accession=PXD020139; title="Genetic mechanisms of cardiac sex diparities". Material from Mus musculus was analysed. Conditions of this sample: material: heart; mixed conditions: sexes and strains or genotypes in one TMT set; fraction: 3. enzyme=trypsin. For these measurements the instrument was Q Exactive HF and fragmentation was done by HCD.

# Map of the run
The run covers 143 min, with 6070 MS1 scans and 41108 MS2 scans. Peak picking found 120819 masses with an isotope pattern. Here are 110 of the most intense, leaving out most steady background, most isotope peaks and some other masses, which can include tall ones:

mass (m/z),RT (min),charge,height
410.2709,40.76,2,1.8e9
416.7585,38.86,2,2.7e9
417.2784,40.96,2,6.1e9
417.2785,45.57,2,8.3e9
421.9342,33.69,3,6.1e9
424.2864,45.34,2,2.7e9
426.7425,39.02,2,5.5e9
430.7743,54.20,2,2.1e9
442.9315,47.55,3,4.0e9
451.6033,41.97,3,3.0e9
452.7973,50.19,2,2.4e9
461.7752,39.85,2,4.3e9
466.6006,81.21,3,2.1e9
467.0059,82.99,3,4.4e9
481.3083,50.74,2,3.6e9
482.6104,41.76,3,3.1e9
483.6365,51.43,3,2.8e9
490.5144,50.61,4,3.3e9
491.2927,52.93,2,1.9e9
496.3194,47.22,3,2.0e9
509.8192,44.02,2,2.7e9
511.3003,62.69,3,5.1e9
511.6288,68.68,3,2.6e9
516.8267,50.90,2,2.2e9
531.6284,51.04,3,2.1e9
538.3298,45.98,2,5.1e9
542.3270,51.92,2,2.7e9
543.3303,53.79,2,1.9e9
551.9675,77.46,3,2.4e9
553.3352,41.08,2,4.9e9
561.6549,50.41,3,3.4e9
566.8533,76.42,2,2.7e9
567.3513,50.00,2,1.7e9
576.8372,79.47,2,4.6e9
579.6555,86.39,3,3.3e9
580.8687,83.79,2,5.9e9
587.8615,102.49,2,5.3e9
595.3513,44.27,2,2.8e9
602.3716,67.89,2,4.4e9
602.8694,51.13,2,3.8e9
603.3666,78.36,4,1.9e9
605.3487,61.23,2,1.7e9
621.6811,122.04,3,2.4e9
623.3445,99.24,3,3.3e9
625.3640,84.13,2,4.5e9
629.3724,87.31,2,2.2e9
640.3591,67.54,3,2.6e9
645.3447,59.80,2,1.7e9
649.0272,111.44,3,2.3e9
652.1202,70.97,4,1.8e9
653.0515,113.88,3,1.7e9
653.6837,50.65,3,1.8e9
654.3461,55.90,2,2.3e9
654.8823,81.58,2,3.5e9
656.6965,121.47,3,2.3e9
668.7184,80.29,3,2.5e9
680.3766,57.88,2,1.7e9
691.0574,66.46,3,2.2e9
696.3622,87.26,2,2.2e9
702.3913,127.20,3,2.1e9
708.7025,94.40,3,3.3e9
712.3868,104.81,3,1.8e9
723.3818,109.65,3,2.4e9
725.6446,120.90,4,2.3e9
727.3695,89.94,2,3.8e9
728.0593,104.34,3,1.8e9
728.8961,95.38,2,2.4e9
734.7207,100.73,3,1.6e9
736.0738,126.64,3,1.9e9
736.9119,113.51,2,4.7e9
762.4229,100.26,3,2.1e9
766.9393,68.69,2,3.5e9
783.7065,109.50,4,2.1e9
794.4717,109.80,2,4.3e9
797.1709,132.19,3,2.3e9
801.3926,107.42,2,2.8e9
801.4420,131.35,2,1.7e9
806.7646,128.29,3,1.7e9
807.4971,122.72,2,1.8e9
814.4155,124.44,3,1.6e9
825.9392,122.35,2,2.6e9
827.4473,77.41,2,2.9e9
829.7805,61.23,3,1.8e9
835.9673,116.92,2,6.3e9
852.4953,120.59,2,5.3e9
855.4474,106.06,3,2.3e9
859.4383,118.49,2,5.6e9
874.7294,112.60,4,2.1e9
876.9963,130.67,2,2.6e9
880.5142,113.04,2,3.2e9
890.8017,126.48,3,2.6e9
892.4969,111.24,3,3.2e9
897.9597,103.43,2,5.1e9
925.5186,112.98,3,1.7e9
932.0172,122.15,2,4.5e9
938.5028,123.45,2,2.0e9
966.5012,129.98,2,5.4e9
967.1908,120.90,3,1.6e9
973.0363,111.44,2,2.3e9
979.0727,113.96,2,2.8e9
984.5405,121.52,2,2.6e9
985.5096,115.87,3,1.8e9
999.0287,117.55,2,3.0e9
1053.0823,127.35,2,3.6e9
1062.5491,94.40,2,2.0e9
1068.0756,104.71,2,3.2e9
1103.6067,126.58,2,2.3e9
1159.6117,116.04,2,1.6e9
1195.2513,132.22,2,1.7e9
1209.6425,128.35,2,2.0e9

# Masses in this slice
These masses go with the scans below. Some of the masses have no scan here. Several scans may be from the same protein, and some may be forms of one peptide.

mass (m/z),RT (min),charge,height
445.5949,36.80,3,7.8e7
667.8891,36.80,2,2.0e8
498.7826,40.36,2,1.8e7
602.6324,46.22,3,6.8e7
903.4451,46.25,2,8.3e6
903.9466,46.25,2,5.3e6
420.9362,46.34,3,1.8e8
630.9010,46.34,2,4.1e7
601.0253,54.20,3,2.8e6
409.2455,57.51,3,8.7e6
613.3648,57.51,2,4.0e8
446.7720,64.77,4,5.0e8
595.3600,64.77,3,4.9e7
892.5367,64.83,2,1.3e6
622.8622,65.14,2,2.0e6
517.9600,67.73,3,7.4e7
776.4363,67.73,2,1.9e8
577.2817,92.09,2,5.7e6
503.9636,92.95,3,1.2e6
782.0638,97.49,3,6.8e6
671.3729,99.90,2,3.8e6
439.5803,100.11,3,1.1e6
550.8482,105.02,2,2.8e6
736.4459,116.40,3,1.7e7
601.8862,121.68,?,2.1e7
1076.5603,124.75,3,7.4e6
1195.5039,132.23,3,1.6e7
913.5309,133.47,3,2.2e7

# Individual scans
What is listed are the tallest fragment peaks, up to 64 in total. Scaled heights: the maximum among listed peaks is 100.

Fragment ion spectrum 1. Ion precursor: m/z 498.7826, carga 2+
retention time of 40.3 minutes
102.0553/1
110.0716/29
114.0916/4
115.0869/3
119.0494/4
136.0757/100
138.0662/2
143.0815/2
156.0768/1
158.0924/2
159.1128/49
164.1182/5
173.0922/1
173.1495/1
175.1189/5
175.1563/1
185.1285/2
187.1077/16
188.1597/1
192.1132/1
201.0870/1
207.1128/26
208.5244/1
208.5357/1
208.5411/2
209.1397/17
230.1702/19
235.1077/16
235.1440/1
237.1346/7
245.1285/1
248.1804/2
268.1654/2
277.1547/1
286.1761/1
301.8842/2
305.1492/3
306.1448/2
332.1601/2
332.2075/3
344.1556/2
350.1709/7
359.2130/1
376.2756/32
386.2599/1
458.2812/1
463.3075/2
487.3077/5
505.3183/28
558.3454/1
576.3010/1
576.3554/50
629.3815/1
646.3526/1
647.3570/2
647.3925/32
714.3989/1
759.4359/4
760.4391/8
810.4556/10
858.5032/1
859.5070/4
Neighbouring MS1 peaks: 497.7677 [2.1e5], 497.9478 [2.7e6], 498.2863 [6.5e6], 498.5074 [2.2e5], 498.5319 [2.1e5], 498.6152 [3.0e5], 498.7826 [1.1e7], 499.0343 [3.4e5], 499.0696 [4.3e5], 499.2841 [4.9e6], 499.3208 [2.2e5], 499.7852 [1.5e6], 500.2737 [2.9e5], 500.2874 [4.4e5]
Peptide call: SVYAAEK[+229.1629]
Confidence: secure
From: Cysteine and glycine-rich protein 3 (Csrp3, P50462) (or a close relative)
Peak annotations:
102.0553: imm E
115.0869: internal AA-CO
136.0757: imm Y
143.0815: internal AA
159.1128: a2
173.0922: internal AE-CO
187.1077: b2
201.0870: internal AE
207.1128: internal YA-CO
230.1702: whole tag
235.1077: internal YA
306.1448: internal YAA
332.1601: b3-H2O
350.1709: b3
376.2756: y1
487.3077: y2-H2O
505.3183: y2
558.3454: y3-H2O
576.3554: y3
629.3815: y4-H2O
647.3925: y4
810.4556: y5

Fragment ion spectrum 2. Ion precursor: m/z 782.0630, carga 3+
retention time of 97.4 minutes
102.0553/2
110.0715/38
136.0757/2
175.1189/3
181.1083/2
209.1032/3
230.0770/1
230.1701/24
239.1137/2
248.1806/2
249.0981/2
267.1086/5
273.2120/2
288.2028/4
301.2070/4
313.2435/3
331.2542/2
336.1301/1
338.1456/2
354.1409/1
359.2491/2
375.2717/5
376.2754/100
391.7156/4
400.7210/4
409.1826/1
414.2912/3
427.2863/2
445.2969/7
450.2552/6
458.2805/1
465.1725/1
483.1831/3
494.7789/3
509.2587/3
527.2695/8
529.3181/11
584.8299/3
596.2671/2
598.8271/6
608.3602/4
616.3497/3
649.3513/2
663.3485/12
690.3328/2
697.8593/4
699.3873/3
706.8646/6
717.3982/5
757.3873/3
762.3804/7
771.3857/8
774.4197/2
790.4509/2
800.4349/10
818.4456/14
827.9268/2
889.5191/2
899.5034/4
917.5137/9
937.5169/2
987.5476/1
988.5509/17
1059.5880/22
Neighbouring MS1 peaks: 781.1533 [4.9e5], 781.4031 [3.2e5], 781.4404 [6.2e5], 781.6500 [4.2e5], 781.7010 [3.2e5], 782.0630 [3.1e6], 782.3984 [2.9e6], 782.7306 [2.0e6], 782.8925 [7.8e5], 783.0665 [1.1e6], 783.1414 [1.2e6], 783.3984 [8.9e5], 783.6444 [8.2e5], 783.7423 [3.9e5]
Peptide call: [+229.1629]-ALDSTTVAAHESEIYC[+47.9847]K[+229.1629]
Confidence: probable
From: Cysteine and glycine-rich protein 3 (Csrp3, P50462)
Peak annotations:
102.0553: imm E
110.0715: imm H
136.0757: imm Y
181.1083: internal AH-CO
209.1032: internal AH
230.1701: whole tag
239.1137: internal HE-CO
249.0981: internal HE-H2O
267.1086: internal HE
273.2120: a1
301.2070: b1
336.1301: internal HES-H2O
338.1456: internal AHE
354.1409: internal HES
359.2491: y1-NH3
376.2754: y1
409.1826: internal AAHE
414.2912: b2
483.1831: internal HESE
509.2587: y2-H2O
527.2695: y2
529.3181: b3
598.8271: b10 2+
616.3497: b4
663.3485: b11 2+
690.3328: y3
697.8593: b12-H2O 2+
699.3873: b5-H2O
706.8646: b12 2+
717.3982: b5
762.3804: b13-H2O 2+
771.3857: b13 2+
790.4509: a6
800.4349: b6-H2O
818.4456: b6
827.9268: b14 2+
889.5191: a7
899.5034: b7-H2O
917.5137: b7
988.5509: b8
1059.5880: b9

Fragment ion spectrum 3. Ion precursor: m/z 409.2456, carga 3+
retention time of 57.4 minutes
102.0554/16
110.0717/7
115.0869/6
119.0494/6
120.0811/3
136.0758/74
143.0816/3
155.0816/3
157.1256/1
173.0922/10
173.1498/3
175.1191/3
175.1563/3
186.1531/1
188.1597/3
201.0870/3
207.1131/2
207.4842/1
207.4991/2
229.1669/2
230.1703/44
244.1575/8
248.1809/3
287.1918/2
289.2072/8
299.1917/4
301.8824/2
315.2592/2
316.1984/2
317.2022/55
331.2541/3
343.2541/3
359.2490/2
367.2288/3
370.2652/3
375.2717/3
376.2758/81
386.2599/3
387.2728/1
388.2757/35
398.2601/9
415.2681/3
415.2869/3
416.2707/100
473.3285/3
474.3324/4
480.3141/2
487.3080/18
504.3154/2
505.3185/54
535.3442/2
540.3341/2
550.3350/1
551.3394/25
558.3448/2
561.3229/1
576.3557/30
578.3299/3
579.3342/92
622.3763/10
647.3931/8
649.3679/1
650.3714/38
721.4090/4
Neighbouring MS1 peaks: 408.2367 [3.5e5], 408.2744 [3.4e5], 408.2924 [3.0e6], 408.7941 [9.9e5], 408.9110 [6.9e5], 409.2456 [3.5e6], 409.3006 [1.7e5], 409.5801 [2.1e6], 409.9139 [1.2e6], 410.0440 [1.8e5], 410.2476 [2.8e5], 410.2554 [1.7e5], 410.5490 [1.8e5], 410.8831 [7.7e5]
Compared with scan 1, the neutral mass is about 229.16 Da heavier. Recurring here: scan 1's y1, y2, y3 and y4. Moved by the same mass: that scan's b2 to 416.2707, b3 to 579.3342.
Peptide call: [+229.1629]-SVYAAEK[+229.1629]
Confidence: secure
From: Cysteine and glycine-rich protein 3 (Csrp3, P50462) (or a close relative)
Peak annotations:
102.0554: imm E
115.0869: internal AA-CO
136.0758: imm Y
143.0816: internal AA
173.0922: internal AE-CO
201.0870: internal AE
230.1703: whole tag
244.1575: y2-H2O 2+
289.2072: a1
317.2022: b1
359.2490: y1-NH3
376.2758: y1
388.2757: a2
398.2601: b2-H2O
416.2707: b2
487.3080: y2-H2O
505.3185: y2
551.3394: a3
558.3448: y3-H2O
561.3229: b3-H2O
576.3557: y3
579.3342: b3
622.3763: a4
647.3931: y4
650.3714: b4
721.4090: b5

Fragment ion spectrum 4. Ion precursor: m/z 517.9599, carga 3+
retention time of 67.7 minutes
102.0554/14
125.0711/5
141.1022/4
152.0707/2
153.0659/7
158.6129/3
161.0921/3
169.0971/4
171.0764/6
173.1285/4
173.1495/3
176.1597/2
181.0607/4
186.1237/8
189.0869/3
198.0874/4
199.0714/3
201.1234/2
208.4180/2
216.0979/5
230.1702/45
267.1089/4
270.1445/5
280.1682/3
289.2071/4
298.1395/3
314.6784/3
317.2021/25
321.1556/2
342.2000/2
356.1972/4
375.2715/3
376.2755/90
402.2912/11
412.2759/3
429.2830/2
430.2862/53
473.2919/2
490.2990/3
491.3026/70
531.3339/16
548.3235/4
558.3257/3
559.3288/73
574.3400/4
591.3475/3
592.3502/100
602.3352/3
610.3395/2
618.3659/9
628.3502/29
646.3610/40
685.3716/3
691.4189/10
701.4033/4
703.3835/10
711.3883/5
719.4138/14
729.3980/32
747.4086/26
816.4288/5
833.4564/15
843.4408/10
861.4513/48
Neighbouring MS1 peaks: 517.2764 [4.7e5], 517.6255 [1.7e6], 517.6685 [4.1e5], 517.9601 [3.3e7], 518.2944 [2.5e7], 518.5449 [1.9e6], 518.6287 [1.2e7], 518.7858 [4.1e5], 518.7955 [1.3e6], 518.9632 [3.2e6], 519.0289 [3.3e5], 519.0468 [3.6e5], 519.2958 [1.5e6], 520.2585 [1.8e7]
Peptide call: [+229.1629]-SLESTNVTDK[+229.1629]
Confidence: secure
From: Cysteine and glycine-rich protein 3 (Csrp3, P50462)
Peak annotations:
102.0554: imm E
161.0921: internal ST-CO
171.0764: internal ST-H2O
173.1285: internal VT-CO
189.0869: internal ST
198.0874: internal TN-H2O
201.1234: internal VT
216.0979: internal TN
230.1702: whole tag
289.2071: a1
317.2021: b1
376.2755: y1
402.2912: a2
412.2759: b2-H2O
430.2862: b2
473.2919: y2-H2O
491.3026: y2
531.3339: a3
559.3288: b3
574.3400: y3-H2O
592.3502: y3
618.3659: a4
628.3502: b4-H2O
646.3610: b4
691.4189: y4
719.4138: a5
729.3980: b5-H2O
747.4086: b5
833.4564: a6
843.4408: b6-H2O
861.4513: b6

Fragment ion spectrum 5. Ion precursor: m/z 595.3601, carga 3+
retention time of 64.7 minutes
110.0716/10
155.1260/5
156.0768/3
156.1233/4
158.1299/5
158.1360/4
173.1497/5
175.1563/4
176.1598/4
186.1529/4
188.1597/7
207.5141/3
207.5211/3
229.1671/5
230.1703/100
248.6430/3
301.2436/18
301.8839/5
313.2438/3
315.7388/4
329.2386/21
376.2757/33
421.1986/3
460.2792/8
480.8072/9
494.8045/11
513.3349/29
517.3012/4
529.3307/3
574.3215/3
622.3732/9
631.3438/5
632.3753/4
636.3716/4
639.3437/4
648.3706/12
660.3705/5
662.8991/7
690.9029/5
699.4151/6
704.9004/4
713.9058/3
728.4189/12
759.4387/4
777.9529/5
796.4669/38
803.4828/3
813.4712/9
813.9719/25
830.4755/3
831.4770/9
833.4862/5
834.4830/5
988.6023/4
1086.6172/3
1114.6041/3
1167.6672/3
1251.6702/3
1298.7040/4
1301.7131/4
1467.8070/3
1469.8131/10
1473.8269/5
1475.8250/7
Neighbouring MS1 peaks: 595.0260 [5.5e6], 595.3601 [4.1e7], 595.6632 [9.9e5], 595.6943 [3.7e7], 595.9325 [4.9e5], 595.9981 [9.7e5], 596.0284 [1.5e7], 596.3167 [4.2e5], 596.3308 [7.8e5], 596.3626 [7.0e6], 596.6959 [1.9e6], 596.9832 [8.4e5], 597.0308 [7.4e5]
Peptide call: [+229.1629]-VMGGGK[+229.1629]PWHK[+229.1629]
Confidence: secure
From: Cysteine and glycine-rich protein 3 (Csrp3, P50462)
Peak annotations:
110.0716: imm H
230.1703: whole tag
301.2436: a1
329.2386: b1
376.2757: y1
421.1986: internal PWH
460.2792: b2
494.8045: b6 2+
513.3349: y2
517.3012: b3
529.3307: internal GGGK[+229.1629]
574.3215: b4
631.3438: b5
636.3716: b8 2+
662.8991: y8 2+
699.4151: y3
704.9004: b9 2+
728.4189: y9 2+
796.4669: y4
988.6023: b6

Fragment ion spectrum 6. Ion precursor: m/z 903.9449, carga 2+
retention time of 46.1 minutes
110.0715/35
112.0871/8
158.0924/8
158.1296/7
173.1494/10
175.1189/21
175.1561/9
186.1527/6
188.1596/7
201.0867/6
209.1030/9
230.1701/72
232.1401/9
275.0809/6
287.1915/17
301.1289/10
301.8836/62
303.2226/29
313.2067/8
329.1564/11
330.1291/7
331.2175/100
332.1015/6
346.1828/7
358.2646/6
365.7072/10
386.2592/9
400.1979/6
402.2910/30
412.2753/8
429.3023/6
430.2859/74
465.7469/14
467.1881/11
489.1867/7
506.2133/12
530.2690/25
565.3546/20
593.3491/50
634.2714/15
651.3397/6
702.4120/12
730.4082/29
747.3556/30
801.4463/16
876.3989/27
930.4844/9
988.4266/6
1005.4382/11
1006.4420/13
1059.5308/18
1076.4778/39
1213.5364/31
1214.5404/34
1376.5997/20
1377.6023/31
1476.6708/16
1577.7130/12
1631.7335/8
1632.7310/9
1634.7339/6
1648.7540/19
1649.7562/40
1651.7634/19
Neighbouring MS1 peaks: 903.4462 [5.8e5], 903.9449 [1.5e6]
Peptide call: [+229.1629]-TVYHAEEIQC[+57.0215]NGR isolated at M+1
Confidence: secure
From: Cysteine and glycine-rich protein 3 (Csrp3, P50462)
Peak annotations:
110.0715: imm H
112.0871: imm R-NH3
158.0924: y1-NH3
175.1189: y1
201.0867: internal AE
209.1030: internal HA
230.1701: whole tag
232.1401: y2
275.0809: internal C[+57.0215]N
301.1289: internal YH
303.2226: a1
329.1564: y3-NH3
330.1291: internal AEE
331.2175: b1
332.1015: internal C[+57.0215]NG
346.1828: y3
400.1979: internal VYH
402.2910: a2
412.2753: b2-H2O
430.2859: b2
465.7469: b6 2+
467.1881: internal HAEE
489.1867: y4-NH3
506.2133: y4
530.2690: b7 2+
565.3546: a3
593.3491: b3
634.2714: y5
702.4120: a4
730.4082: b4
747.3556: y6
801.4463: b5
876.3989: y7
930.4844: b6
1005.4382: y8
1006.4420: y8 13C
1059.5308: b7
1076.4778: y9
1213.5364: y10
1214.5404: y10 13C
1376.5997: y11
1377.6023: y11 13C

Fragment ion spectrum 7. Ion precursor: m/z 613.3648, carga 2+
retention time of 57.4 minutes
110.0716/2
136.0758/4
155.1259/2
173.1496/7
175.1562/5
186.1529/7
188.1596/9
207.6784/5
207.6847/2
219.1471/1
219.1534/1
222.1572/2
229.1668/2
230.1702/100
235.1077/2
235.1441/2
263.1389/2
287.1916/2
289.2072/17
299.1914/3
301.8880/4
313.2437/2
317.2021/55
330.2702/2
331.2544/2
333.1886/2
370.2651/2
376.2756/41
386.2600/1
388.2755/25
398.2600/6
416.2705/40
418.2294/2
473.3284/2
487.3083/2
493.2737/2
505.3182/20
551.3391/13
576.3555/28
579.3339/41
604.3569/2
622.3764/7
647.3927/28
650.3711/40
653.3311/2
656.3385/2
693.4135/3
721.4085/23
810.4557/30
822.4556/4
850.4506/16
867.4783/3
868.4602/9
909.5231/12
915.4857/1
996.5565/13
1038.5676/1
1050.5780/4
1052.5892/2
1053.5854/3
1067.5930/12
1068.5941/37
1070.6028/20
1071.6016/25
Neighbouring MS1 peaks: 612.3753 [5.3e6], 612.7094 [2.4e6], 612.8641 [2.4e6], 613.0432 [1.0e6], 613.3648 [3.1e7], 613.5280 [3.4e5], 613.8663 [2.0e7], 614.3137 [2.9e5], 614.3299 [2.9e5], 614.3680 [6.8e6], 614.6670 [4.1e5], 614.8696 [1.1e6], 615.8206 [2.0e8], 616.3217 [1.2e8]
The same neutral mass as scan 3, in a different charge state and at about the same time. Recurring here: scan 3's b2, b3, b4, b5, y1, y2, y3 and y4.
Peptide call: [+229.1629]-SVYAAEK[+229.1629]
Confidence: secure
From: Cysteine and glycine-rich protein 3 (Csrp3, P50462) (or a close relative)
Peak annotations:
136.0758: imm Y
230.1702: whole tag
235.1077: internal YA
235.1441: internal VY-CO
263.1389: internal VY
289.2072: a1
317.2021: b1
376.2756: y1
388.2755: a2
398.2600: b2-H2O
416.2705: b2
487.3083: y2-H2O
505.3182: y2
551.3391: a3
576.3555: y3
579.3339: b3
604.3569: precursor-H2O 2+
622.3764: a4
647.3927: y4
650.3711: b4
693.4135: a5
721.4085: b5
810.4557: y5
822.4556: a6
850.4506: b6
909.5231: y6

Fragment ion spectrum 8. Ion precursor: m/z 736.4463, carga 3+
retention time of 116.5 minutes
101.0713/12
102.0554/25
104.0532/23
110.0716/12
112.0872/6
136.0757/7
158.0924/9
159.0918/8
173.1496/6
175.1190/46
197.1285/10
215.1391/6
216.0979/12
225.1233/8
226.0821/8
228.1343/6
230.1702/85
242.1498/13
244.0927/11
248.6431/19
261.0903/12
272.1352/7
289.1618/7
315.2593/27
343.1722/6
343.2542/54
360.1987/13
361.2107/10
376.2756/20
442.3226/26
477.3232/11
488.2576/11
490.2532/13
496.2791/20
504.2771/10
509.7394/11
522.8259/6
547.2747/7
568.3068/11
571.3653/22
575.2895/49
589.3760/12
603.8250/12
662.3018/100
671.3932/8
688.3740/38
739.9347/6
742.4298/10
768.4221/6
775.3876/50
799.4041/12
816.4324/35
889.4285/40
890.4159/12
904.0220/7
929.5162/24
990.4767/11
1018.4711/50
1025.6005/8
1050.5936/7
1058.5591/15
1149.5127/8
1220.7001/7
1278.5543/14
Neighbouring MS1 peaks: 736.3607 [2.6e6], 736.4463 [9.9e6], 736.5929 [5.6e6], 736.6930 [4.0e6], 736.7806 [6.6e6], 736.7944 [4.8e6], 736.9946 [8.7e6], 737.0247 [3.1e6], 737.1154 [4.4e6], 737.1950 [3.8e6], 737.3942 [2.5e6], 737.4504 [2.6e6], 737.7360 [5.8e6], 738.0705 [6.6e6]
Peptide call: [+229.1629]-TEGLK[+229.1629]GIYTGLSAGLLR
Confidence: probable
From: Mitochondrial 2-oxoglutarate/malate carrier protein (Slc25a11, Q9CR62)
Peak annotations:
102.0554: imm E
112.0872: imm R-NH3
136.0757: imm Y
158.0924: y1-NH3
175.1190: y1
230.1702: whole tag
522.8259: b6 2+
739.9347: b10 2+
904.0220: b14 2+
1050.5936: y10
1220.7001: y12
Probably mixed in: [+229.1629]-MEGDLNEMEIQLSQANR, charge 3, m/z 736.36; its peaks: y2 289.1618, y3 360.1987, y4 488.2576, b2 490.2532, b3 547.2747, y5 575.2895, b4 662.3018, y6 688.3740, b5 775.3876, y7 816.4324, b6 889.4285, y8 929.5162, b7 1018.4711, y9 1058.5591, b8 1149.5127, b9 1278.5543

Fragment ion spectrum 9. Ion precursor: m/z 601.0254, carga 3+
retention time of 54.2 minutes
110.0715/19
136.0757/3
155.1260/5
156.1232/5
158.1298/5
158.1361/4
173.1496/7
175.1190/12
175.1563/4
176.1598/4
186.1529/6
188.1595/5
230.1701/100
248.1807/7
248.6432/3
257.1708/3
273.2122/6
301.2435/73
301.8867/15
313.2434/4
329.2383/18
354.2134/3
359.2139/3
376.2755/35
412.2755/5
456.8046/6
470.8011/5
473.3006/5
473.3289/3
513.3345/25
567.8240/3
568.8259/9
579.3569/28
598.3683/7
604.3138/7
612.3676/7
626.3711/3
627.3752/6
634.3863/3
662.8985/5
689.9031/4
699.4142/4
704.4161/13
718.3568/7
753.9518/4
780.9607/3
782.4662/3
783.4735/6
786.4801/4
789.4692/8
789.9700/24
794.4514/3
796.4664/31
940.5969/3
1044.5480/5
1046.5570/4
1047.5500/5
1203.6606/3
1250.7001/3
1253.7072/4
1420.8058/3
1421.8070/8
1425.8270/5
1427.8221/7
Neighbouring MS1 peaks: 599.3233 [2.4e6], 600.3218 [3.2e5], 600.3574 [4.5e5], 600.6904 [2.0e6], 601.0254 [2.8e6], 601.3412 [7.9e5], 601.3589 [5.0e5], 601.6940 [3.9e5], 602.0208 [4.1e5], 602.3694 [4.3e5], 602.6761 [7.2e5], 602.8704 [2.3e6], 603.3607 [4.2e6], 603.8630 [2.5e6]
Peptide call: [+229.1629]-VM[+15.9949]GGGK[+229.1629]PWHK[+229.1629] isolated at M+1
Confidence: secure
From: Cysteine and glycine-rich protein 3 (Csrp3, P50462)
Peak annotations:
110.0715: imm H
230.1701: whole tag
257.1708: y2 2+
301.2435: a1
329.2383: b1
376.2755: y1
412.2755: b2-CH4SO
513.3345: y2
579.3569: precursor-CH4SO 3+
634.3863: y7 2+
662.8985: y8 2+
699.4142: y3
796.4664: y4
940.5969: b6-CH4SO

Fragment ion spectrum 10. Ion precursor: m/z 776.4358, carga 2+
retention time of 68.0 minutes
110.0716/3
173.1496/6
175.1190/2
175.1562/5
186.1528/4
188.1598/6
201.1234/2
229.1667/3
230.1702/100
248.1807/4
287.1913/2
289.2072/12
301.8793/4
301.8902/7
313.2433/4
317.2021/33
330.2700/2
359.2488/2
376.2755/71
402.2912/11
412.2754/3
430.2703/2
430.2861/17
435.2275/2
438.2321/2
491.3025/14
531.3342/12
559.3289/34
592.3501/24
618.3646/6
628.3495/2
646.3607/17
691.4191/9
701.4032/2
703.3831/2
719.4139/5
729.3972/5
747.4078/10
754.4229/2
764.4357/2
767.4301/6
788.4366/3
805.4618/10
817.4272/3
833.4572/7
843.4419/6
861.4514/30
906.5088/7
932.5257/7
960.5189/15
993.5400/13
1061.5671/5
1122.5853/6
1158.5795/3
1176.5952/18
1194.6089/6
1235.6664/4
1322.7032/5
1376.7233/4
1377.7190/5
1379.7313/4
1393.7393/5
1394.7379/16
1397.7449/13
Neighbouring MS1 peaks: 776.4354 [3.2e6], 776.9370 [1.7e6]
Same neutral mass as scan 4, in a different charge state and at about the same time. Recurring here: scan 4's b3, b4, b5, b6, y1, y2, y3 and y4.
Peptide call: [+229.1629]-SLESTNVTDK[+229.1629]
Confidence: secure
From: Cysteine and glycine-rich protein 3 (Csrp3, P50462)
Peak annotations:
201.1234: internal VT
230.1702: whole tag
289.2072: a1
317.2021: b1
359.2488: y1-NH3
376.2755: y1
402.2912: a2
412.2754: b2-H2O
430.2861: b2
491.3025: y2
531.3342: a3
559.3289: b3
592.3501: y3
618.3646: a4
628.3495: b4-H2O
646.3607: b4
691.4191: y4
719.4139: a5
729.3972: b5-H2O
747.4078: b5
767.4301: precursor-H2O 2+
788.4366: y5-NH3
805.4618: y5
833.4572: a6
843.4419: b6-H2O
861.4514: b6
906.5088: y6
932.5257: a7
960.5189: b7
993.5400: y7
1061.5671: b8
1122.5853: y8
1158.5795: b9-H2O
1176.5952: b9
1235.6664: y9

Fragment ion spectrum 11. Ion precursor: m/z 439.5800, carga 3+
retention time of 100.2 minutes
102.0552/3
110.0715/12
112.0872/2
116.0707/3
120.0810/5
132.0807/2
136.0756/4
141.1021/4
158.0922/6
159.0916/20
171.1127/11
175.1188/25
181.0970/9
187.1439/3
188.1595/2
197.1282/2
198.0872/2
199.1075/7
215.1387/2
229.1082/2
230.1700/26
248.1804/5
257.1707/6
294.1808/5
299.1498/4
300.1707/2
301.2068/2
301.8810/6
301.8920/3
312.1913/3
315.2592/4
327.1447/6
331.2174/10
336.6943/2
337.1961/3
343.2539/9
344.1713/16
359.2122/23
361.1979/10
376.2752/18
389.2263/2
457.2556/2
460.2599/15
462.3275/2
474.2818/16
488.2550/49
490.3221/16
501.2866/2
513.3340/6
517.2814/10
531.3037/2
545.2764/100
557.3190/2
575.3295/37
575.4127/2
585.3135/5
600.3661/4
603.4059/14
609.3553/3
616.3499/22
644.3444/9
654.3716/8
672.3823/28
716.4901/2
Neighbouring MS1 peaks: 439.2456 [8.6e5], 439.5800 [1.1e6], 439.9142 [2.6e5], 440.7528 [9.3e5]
Peptide call: [+229.1629]-EEGVPTLWR isolated at M+1
Confidence: secure
From: Mitochondrial 2-oxoglutarate/malate carrier protein (Slc25a11, Q9CR62)
Peak annotations:
102.0552: imm E
112.0872: imm R-NH3
158.0922: y1-NH3
159.0916: imm W
171.1127: internal PT-CO
175.1188: y1
181.0970: internal PT-H2O
187.1439: internal TL-CO
197.1282: internal VP
199.1075: internal PT
215.1387: internal TL
230.1700: whole tag
294.1808: internal PTL-H2O
300.1707: internal LW
312.1913: internal PTL
331.2174: a1
336.6943: y5 2+
337.1961: y5 2+ 13C
344.1713: y2-NH3
359.2122: b1
361.1979: y2
457.2556: y3-NH3
460.2599: a2
474.2818: y3
488.2550: b2
517.2814: a3
545.2764: b3
557.3190: y4-H2O
575.3295: y4
616.3499: a4
644.3444: b4
654.3716: y5-H2O
672.3823: y5

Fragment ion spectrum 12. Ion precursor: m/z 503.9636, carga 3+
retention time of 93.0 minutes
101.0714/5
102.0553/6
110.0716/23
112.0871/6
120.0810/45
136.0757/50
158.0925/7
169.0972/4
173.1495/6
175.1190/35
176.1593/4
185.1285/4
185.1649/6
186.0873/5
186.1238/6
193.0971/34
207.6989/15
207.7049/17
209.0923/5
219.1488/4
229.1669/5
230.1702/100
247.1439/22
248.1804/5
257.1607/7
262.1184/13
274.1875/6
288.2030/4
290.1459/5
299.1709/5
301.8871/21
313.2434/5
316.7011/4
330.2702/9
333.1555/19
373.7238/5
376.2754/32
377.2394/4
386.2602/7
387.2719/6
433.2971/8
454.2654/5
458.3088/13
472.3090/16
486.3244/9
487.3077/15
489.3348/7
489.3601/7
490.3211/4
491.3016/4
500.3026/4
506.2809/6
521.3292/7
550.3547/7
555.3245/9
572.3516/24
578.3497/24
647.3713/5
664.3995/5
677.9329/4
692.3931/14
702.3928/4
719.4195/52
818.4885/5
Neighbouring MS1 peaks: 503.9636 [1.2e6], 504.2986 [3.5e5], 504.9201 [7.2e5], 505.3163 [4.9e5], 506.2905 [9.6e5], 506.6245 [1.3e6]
Peptide call: GYK[+229.1629]NVFNALVR
Confidence: secure
From: Mitochondrial 2-oxoglutarate/malate carrier protein (Slc25a11, Q9CR62)
Peak annotations:
112.0871: imm R-NH3
120.0810: imm F
136.0757: imm Y
158.0925: y1-NH3
175.1190: y1
185.1285: internal AL
186.0873: internal NA
193.0971: a2
219.1488: internal VF-CO
230.1702: whole tag
247.1439: internal VF
257.1607: y2-NH3
262.1184: internal FN
274.1875: y2
299.1709: internal NAL
333.1555: internal FNA
387.2719: y3
458.3088: y4
472.3090: internal K[+229.1629]N
521.3292: internal YK[+229.1629]
550.3547: a3
555.3245: y5-NH3
572.3516: y5
578.3497: b3
664.3995: a4
692.3931: b4
702.3928: y6-NH3
719.4195: y6
818.4885: y7

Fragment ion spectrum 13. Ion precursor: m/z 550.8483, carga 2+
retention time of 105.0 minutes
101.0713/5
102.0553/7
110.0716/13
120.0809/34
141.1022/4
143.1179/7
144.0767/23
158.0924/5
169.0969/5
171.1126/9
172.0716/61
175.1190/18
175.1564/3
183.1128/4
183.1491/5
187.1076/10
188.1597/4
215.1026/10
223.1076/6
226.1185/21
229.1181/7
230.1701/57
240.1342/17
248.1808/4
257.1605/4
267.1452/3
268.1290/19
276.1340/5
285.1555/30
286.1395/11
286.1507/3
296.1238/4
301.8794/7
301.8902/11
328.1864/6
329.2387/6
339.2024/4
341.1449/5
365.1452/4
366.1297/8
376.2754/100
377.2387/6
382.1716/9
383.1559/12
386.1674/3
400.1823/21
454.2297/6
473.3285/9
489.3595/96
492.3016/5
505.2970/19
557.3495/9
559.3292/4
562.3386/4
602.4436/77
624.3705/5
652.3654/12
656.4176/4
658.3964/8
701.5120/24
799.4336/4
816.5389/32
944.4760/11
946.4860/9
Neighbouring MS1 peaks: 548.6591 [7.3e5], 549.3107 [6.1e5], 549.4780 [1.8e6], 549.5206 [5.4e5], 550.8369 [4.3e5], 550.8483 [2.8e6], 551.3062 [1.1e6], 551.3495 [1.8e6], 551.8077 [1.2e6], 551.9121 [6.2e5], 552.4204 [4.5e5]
Peptide call: NGLDVLLK[+229.1629]
Confidence: secure
From: Mitochondrial 2-oxoglutarate/malate carrier protein (Slc25a11, Q9CR62)
Peak annotations:
143.1179: internal GL-CO
144.0767: a2
171.1126: internal GL
172.0716: b2
187.1076: internal DV-CO
215.1026: internal DV
229.1181: internal LD
230.1701: whole tag
257.1605: a3
267.1452: b3-H2O
268.1290: b3-NH3
285.1555: b3
286.1395: internal GLD
328.1864: internal LDV
376.2754: y1
382.1716: b4-H2O
383.1559: b4-NH3
400.1823: b4
489.3595: y2
602.4436: y3
701.5120: y4
816.5389: y5

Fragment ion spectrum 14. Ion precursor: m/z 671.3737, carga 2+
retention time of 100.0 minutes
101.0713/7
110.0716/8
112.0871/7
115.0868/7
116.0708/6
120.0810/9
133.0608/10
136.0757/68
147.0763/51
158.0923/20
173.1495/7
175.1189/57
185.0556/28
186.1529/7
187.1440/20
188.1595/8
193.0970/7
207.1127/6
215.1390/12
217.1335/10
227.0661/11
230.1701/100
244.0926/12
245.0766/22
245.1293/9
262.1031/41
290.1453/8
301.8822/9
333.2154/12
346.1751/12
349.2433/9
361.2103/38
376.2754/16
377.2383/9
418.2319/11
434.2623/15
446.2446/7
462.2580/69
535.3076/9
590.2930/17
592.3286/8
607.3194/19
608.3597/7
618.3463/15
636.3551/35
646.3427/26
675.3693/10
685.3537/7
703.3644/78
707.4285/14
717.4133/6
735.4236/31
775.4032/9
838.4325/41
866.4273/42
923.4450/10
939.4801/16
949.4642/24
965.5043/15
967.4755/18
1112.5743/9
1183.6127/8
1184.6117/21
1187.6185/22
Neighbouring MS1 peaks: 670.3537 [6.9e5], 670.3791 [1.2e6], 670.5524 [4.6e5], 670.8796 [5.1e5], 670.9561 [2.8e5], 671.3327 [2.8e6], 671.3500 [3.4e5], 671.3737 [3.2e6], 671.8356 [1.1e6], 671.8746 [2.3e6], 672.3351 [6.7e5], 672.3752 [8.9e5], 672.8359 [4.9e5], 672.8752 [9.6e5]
Peptide call: [+229.1629]-FGTTVPFTSR
Confidence: secure
From: Protein PALS2 (Pals2, Q9JLB0)
Peak annotations:
112.0871: imm R-NH3
120.0810: imm F
158.0923: y1-NH3
175.1189: y1
230.1701: whole tag
346.1751: y3-NH3
349.2433: a1
377.2383: b1
434.2623: b2
535.3076: b3
590.2930: y5-NH3
607.3194: y5
608.3597: a4
618.3463: b4-H2O
636.3551: b4
707.4285: a5
717.4133: b5-H2O
735.4236: b5
965.5043: y9

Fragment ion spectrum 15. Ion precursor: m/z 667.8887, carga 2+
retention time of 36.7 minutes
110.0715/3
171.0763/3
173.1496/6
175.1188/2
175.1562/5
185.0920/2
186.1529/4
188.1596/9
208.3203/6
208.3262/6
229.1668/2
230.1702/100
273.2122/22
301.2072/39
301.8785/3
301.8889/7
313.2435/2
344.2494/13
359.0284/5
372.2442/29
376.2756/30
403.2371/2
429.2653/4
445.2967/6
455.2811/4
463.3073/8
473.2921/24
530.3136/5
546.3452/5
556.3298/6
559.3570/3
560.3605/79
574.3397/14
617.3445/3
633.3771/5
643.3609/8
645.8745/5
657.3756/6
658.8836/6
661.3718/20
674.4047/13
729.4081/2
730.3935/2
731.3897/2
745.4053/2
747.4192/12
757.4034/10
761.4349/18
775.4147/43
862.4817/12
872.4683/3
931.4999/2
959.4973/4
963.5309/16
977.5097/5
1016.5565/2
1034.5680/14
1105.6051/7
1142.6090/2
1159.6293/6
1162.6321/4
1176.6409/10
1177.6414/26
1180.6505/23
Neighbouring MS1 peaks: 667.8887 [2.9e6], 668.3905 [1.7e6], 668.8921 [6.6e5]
Peptide call: [+229.1629]-AATTSNPSK[+229.1629]
Confidence: secure
From: Cysteine and glycine-rich protein 3 (Csrp3, P50462)
Peak annotations:
185.0920: internal PS
230.1702: whole tag
273.2122: a1
301.2072: b1
344.2494: a2
372.2442: b2
376.2756: y1
445.2967: a3
455.2811: b3-H2O
463.3073: y2
473.2921: b3
546.3452: a4
556.3298: b4-H2O
560.3605: y3
574.3397: b4
633.3771: a5
643.3609: b5-H2O
657.3756: y4-NH3
658.8836: precursor-H2O 2+
661.3718: b5
674.4047: y4
747.4192: a6
757.4034: b6-H2O
761.4349: y5
775.4147: b6
862.4817: y6
872.4683: b7
931.4999: a8
959.4973: b8
963.5309: y7
1016.5565: y8-H2O
1034.5680: y8

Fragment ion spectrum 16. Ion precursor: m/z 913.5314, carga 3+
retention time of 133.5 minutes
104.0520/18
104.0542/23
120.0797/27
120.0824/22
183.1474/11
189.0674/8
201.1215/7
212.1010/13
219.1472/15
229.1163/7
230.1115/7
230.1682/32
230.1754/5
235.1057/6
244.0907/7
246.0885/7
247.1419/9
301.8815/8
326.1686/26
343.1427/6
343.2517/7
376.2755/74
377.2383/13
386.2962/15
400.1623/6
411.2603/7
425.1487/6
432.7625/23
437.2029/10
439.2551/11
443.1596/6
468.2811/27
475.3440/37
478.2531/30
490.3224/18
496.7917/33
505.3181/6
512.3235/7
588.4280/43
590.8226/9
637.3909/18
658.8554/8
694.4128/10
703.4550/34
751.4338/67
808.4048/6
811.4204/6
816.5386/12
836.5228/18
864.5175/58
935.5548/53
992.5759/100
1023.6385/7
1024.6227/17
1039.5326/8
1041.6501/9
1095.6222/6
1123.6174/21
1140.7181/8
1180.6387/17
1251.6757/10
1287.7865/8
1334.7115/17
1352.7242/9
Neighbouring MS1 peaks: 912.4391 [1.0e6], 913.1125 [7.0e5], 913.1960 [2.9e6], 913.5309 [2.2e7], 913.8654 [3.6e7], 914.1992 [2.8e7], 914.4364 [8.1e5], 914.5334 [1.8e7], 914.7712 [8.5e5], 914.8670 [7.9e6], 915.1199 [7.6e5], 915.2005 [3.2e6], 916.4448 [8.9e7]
Peptide call: [+229.1629]-FLFGGLAGMGATVFVQPLDLVK[+229.1629]
Confidence: secure
From: Mitochondrial 2-oxoglutarate/malate carrier protein (Slc25a11, Q9CR62)
Peak annotations:
104.0520: imm M
120.0797: imm F
189.0674: internal GM
201.1215: internal TV
212.1010: internal GAT-H2O
219.1472: internal VF-CO
229.1163: internal LD
230.1115: internal GAT
230.1682: whole tag
246.0885: internal GMG
247.1419: internal VF
326.1686: internal PLD
376.2755: y1
377.2383: b1
439.2551: internal PLDL
475.3440: y2
490.3224: b2
512.3235: y7-H2O 2+
588.4280: y3
637.3909: b3
694.4128: b4
703.4550: y4
751.4338: b5
816.5386: y5
836.5228: a6
864.5175: b6
935.5548: b7
992.5759: b8
1023.6385: y7-H2O
1024.6227: y7-NH3
1041.6501: y7
1095.6222: a9
1123.6174: b9
1140.7181: y8
1180.6387: b10
1251.6757: b11
1287.7865: y9
1334.7115: b12-H2O
1352.7242: b12

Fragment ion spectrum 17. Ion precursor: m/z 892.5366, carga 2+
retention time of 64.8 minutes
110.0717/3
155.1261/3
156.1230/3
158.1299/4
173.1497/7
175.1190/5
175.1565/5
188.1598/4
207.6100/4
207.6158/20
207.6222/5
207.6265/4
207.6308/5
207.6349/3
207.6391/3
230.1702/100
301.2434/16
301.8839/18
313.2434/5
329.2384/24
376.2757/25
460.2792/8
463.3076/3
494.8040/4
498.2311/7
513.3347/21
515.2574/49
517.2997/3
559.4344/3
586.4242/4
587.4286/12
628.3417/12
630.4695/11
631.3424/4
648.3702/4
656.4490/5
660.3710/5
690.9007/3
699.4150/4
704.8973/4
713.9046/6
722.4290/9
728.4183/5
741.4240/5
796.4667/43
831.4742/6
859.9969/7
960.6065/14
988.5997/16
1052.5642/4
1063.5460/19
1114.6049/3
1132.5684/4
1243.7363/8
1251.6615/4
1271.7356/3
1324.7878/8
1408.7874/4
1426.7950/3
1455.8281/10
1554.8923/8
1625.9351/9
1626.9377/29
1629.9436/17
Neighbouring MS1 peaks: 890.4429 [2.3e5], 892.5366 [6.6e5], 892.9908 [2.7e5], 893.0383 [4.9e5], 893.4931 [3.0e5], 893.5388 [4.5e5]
The same neutral mass as scan 5, in a different charge state and at about the same time. Recurring here: scan 5's b6, b6 2+, b9 2+, y1, y2, y3, y4 and y9 2+.
Peptide call: [+229.1629]-VMGGGK[+229.1629]PWHK[+229.1629]
Confidence: secure
From: Cysteine and glycine-rich protein 3 (Csrp3, P50462)
Peak annotations:
110.0717: imm H
230.1702: whole tag
301.2434: a1
329.2384: b1
376.2757: y1
460.2792: b2
494.8040: b6 2+
513.3347: y2
517.2997: b3
631.3424: b5
699.4150: y3
704.8973: b9 2+
728.4183: y9 2+
796.4667: y4
960.6065: a6
988.5997: b6
1243.7363: a8
1271.7356: b8
1324.7878: y8
1408.7874: b9
1455.8281: y9

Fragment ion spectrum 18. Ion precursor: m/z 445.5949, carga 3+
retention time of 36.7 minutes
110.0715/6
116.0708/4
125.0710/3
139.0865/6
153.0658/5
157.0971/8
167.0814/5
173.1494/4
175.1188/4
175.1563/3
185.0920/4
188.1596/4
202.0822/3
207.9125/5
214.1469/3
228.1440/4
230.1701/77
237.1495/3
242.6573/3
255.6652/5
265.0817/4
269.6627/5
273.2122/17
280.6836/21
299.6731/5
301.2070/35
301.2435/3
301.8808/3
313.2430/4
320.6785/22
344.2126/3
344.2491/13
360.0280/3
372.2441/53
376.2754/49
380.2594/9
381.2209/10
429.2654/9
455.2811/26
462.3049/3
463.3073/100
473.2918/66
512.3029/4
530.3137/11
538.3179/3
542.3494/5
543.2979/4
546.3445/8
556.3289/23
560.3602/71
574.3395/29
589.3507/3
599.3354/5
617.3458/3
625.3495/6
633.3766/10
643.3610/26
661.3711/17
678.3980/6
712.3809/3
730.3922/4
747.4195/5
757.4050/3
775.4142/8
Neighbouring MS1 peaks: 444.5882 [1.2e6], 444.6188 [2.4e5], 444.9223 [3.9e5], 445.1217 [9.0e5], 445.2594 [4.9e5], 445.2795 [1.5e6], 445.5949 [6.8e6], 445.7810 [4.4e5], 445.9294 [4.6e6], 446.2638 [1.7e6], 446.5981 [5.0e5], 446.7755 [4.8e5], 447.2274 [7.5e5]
The same neutral mass as scan 15, in a different charge state and at about the same time. Recurring here: scan 15's b2, b3, b4, b5, b6, y1, y2 and y3.
Peptide call: [+229.1629]-AATTSNPSK[+229.1629]
Confidence: secure
From: Cysteine and glycine-rich protein 3 (Csrp3, P50462)
Peak annotations:
157.0971: internal PS-CO
167.0814: internal PS-H2O
185.0920: internal PS
202.0822: internal SN
230.1701: whole tag
273.2122: a1
280.6836: y3 2+
301.2070: b1
344.2491: a2
372.2441: b2
376.2754: y1
381.2209: y5 2+
455.2811: b3-H2O
463.3073: y2
473.2918: b3
542.3494: y3-H2O
546.3445: a4
556.3289: b4-H2O
560.3602: y3
574.3395: b4
633.3766: a5
643.3610: b5-H2O
661.3711: b5
747.4195: a6
757.4050: b6-H2O
775.4142: b6

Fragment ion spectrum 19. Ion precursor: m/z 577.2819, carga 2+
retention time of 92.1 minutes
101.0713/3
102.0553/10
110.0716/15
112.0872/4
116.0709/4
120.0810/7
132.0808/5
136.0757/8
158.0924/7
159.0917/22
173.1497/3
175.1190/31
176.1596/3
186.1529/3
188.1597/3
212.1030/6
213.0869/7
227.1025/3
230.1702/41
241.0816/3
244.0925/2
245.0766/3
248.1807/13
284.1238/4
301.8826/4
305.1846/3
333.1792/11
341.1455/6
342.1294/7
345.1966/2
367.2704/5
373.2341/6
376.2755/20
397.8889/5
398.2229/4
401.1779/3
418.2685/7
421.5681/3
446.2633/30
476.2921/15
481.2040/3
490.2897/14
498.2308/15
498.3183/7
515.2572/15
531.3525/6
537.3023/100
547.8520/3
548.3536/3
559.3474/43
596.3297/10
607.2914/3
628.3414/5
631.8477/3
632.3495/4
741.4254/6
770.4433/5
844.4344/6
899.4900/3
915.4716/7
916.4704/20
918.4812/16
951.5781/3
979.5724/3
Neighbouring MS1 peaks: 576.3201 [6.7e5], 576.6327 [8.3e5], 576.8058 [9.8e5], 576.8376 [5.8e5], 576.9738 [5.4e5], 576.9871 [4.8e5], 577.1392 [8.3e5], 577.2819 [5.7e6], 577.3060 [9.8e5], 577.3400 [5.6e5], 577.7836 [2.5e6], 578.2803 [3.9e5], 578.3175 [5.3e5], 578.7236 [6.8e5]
Peptide call: unidentified

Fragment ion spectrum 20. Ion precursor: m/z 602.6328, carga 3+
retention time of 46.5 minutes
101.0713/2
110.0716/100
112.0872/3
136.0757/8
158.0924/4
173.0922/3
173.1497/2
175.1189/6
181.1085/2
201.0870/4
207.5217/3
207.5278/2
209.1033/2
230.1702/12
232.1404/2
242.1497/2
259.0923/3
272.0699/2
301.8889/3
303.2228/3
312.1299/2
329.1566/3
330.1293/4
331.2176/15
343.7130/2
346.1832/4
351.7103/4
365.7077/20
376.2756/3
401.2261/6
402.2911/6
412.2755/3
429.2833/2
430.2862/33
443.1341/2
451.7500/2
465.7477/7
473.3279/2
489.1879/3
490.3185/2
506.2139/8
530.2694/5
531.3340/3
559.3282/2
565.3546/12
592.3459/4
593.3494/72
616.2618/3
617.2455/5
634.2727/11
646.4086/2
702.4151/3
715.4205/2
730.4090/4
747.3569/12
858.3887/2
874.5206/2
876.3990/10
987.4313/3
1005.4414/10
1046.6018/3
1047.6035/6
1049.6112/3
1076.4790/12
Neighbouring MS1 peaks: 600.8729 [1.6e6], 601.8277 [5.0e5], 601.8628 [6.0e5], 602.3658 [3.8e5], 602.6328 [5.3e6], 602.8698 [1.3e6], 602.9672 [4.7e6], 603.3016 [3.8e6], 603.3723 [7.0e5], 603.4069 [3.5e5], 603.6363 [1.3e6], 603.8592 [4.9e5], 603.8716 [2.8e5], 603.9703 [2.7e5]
Peptide call: [+229.1629]-TVYHAEEIQC[+57.0215]NGR
Confidence: secure
From: Cysteine and glycine-rich protein 3 (Csrp3, P50462)
Peak annotations:
101.0713: imm Q
110.0716: imm H
112.0872: imm R-NH3
136.0757: imm Y
158.0924: y1-NH3
173.0922: internal AE-CO
175.1189: y1
181.1085: internal HA-CO
201.0870: internal AE
209.1033: internal HA
230.1702: whole tag
232.1404: y2
242.1497: internal IQ
259.0923: internal EE
303.2228: a1
329.1566: y3-NH3
330.1293: internal AEE
331.2176: b1
346.1832: y3
365.7077: b4 2+
401.2261: b5 2+
402.2911: a2
412.2755: b2-H2O
430.2862: b2
465.7477: b6 2+
489.1879: y4-NH3
506.2139: y4
530.2694: b7 2+
565.3546: a3
593.3494: b3
617.2455: y5-NH3
634.2727: y5
702.4151: a4
730.4090: b4
747.3569: y6
858.3887: y7-H2O
876.3990: y7
987.4313: y8-H2O
1005.4414: y8
1076.4790: y9

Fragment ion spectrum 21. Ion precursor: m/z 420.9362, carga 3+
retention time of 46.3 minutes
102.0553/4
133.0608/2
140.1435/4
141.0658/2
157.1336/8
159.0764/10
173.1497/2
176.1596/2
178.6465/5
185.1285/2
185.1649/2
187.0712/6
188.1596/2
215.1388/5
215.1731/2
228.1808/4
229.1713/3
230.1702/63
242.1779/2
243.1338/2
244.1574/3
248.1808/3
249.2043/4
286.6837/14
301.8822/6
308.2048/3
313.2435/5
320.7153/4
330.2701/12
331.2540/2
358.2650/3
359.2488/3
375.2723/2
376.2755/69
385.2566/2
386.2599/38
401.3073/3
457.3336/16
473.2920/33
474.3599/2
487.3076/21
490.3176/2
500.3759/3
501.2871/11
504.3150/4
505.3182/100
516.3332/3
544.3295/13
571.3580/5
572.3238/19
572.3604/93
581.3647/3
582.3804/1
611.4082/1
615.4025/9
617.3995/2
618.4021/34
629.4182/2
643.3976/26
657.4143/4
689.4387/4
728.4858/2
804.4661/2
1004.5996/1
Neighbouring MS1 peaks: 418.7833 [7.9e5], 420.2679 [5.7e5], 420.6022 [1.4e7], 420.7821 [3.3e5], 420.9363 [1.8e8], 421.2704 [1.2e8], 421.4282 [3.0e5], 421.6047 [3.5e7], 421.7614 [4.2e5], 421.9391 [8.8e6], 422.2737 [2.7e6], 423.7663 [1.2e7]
Peptide call: [+229.1629]-LQTAIEK[+229.1629]
Confidence: probable
Also possible: [+229.1629]-LQTALEK[+229.1629] [outside chance]
Leucine and isoleucine cannot be told apart here.
From: Protein PALS2 (Pals2, Q9JLB0) (or a close relative)
Peak annotations (best match):
102.0553: imm E
157.1336: internal AI-CO
185.1285: internal AI
215.1388: internal IE-CO
230.1702: whole tag
243.1338: internal IE
244.1574: y2-H2O 2+
358.2650: y1-H2O
359.2488: y1-NH3
376.2755: y1
487.3076: y2-H2O
505.3182: y2
572.3604: b3
615.4025: a4
618.4021: y3
643.3976: b4
689.4387: y4

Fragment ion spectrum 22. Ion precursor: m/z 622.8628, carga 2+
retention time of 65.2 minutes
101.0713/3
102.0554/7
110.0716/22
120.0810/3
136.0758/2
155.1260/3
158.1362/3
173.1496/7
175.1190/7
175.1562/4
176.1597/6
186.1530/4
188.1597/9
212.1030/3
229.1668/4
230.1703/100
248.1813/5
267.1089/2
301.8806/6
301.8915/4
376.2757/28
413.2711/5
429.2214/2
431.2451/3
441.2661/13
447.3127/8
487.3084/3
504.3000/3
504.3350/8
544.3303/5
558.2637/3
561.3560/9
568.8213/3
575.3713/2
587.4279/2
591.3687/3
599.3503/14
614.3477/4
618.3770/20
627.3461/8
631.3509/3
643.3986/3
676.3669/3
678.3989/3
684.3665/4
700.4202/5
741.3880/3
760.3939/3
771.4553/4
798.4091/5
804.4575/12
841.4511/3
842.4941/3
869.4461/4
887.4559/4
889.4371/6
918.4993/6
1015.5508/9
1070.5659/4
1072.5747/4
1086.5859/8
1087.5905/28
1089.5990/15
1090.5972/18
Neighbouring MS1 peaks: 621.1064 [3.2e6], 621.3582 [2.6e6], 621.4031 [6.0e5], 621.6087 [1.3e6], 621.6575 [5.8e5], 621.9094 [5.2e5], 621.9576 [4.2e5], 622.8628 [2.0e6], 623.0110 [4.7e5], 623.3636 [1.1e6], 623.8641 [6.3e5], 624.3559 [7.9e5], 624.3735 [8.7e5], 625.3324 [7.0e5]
Peptide call: [+229.1629]-PNWGGGAK[+229.1629]
Confidence: secure
From: Cysteine and glycine-rich protein 3 (Csrp3, P50462)
Peak annotations:
230.1703: whole tag
376.2757: y1
413.2711: a2
441.2661: b2
447.3127: y2
487.3084: y3-NH3
504.3350: y3
544.3303: y4-NH3
561.3560: y4
599.3503: a3
614.3477: precursor-NH3 2+
618.3770: y5
627.3461: b3
684.3665: b4
741.3880: b5
798.4091: b6
804.4575: y6
841.4511: a7
869.4461: b7
918.4993: y7

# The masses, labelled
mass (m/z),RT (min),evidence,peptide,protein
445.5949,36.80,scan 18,[+229.1629]-AATTSNPSK[+229.1629],Csrp3
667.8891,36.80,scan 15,[+229.1629]-AATTSNPSK[+229.1629],Csrp3
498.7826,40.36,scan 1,SVYAAEK[+229.1629],Csrp3 (or a close relative)
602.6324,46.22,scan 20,[+229.1629]-TVYHAEEIQC[+57.0215]NGR,Csrp3
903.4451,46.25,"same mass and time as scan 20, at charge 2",[+229.1629]-TVYHAEEIQC[+57.0215]NGR,Csrp3
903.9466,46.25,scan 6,[+229.1629]-TVYHAEEIQC[+57.0215]NGR isolated at M+1,Csrp3
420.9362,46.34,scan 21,[+229.1629]-LQTAIEK[+229.1629],Pals2 (or a close relative)
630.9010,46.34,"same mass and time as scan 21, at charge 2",[+229.1629]-LQTAIEK[+229.1629],Pals2 (or a close relative)
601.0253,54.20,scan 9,[+229.1629]-VM[+15.9949]GGGK[+229.1629]PWHK[+229.1629] isolated at M+1,Csrp3
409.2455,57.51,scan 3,[+229.1629]-SVYAAEK[+229.1629],Csrp3 (or a close relative)
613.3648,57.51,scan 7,[+229.1629]-SVYAAEK[+229.1629],Csrp3 (or a close relative)
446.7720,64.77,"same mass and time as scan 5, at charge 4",[+229.1629]-VMGGGK[+229.1629]PWHK[+229.1629],Csrp3
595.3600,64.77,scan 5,[+229.1629]-VMGGGK[+229.1629]PWHK[+229.1629],Csrp3
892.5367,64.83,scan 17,[+229.1629]-VMGGGK[+229.1629]PWHK[+229.1629],Csrp3
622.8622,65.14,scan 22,[+229.1629]-PNWGGGAK[+229.1629],Csrp3
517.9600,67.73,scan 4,[+229.1629]-SLESTNVTDK[+229.1629],Csrp3
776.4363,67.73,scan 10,[+229.1629]-SLESTNVTDK[+229.1629],Csrp3
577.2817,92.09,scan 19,unknown,-
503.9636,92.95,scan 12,GYK[+229.1629]NVFNALVR,Slc25a11
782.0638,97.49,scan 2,[+229.1629]-ALDSTTVAAHESEIYC[+47.9847]K[+229.1629],Csrp3
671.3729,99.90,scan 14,[+229.1629]-FGTTVPFTSR,Pals2
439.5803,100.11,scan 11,[+229.1629]-EEGVPTLWR isolated at M+1,Slc25a11
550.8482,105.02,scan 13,NGLDVLLK[+229.1629],Slc25a11
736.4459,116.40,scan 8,[+229.1629]-TEGLK[+229.1629]GIYTGLSAGLLR,Slc25a11
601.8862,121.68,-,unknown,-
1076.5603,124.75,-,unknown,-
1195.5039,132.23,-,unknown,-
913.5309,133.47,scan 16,[+229.1629]-FLFGGLAGMGATVFVQPLDLVK[+229.1629],Slc25a11

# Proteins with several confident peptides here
- Scans 1, 2, 3, 4, 5, 6, 7, 9, 10, 15, 17, 18, 20 and 22: 7 peptides of Cysteine and glycine-rich protein 3 (Csrp3, P50462). These scans cover residues 2-9, 16-28, 43-59, 101-109, 126-142 and 153-162 of its 194 residues. 1 of the peptides could also come from a close relative.
- Scans 8, 11, 12, 13 and 16: 5 peptides of Mitochondrial 2-oxoglutarate/malate carrier protein (Slc25a11, Q9CR62). These scans cover residues 25-46, 74-90, 160-170, 174-182 and 261-268 of its 314 residues.
- Scans 14 and 21: 2 peptides of Protein PALS2 (Pals2, Q9JLB0). These scans cover residues 379-388 and 533-539 of its 553 residues. 1 of the peptides could also come from a close relative.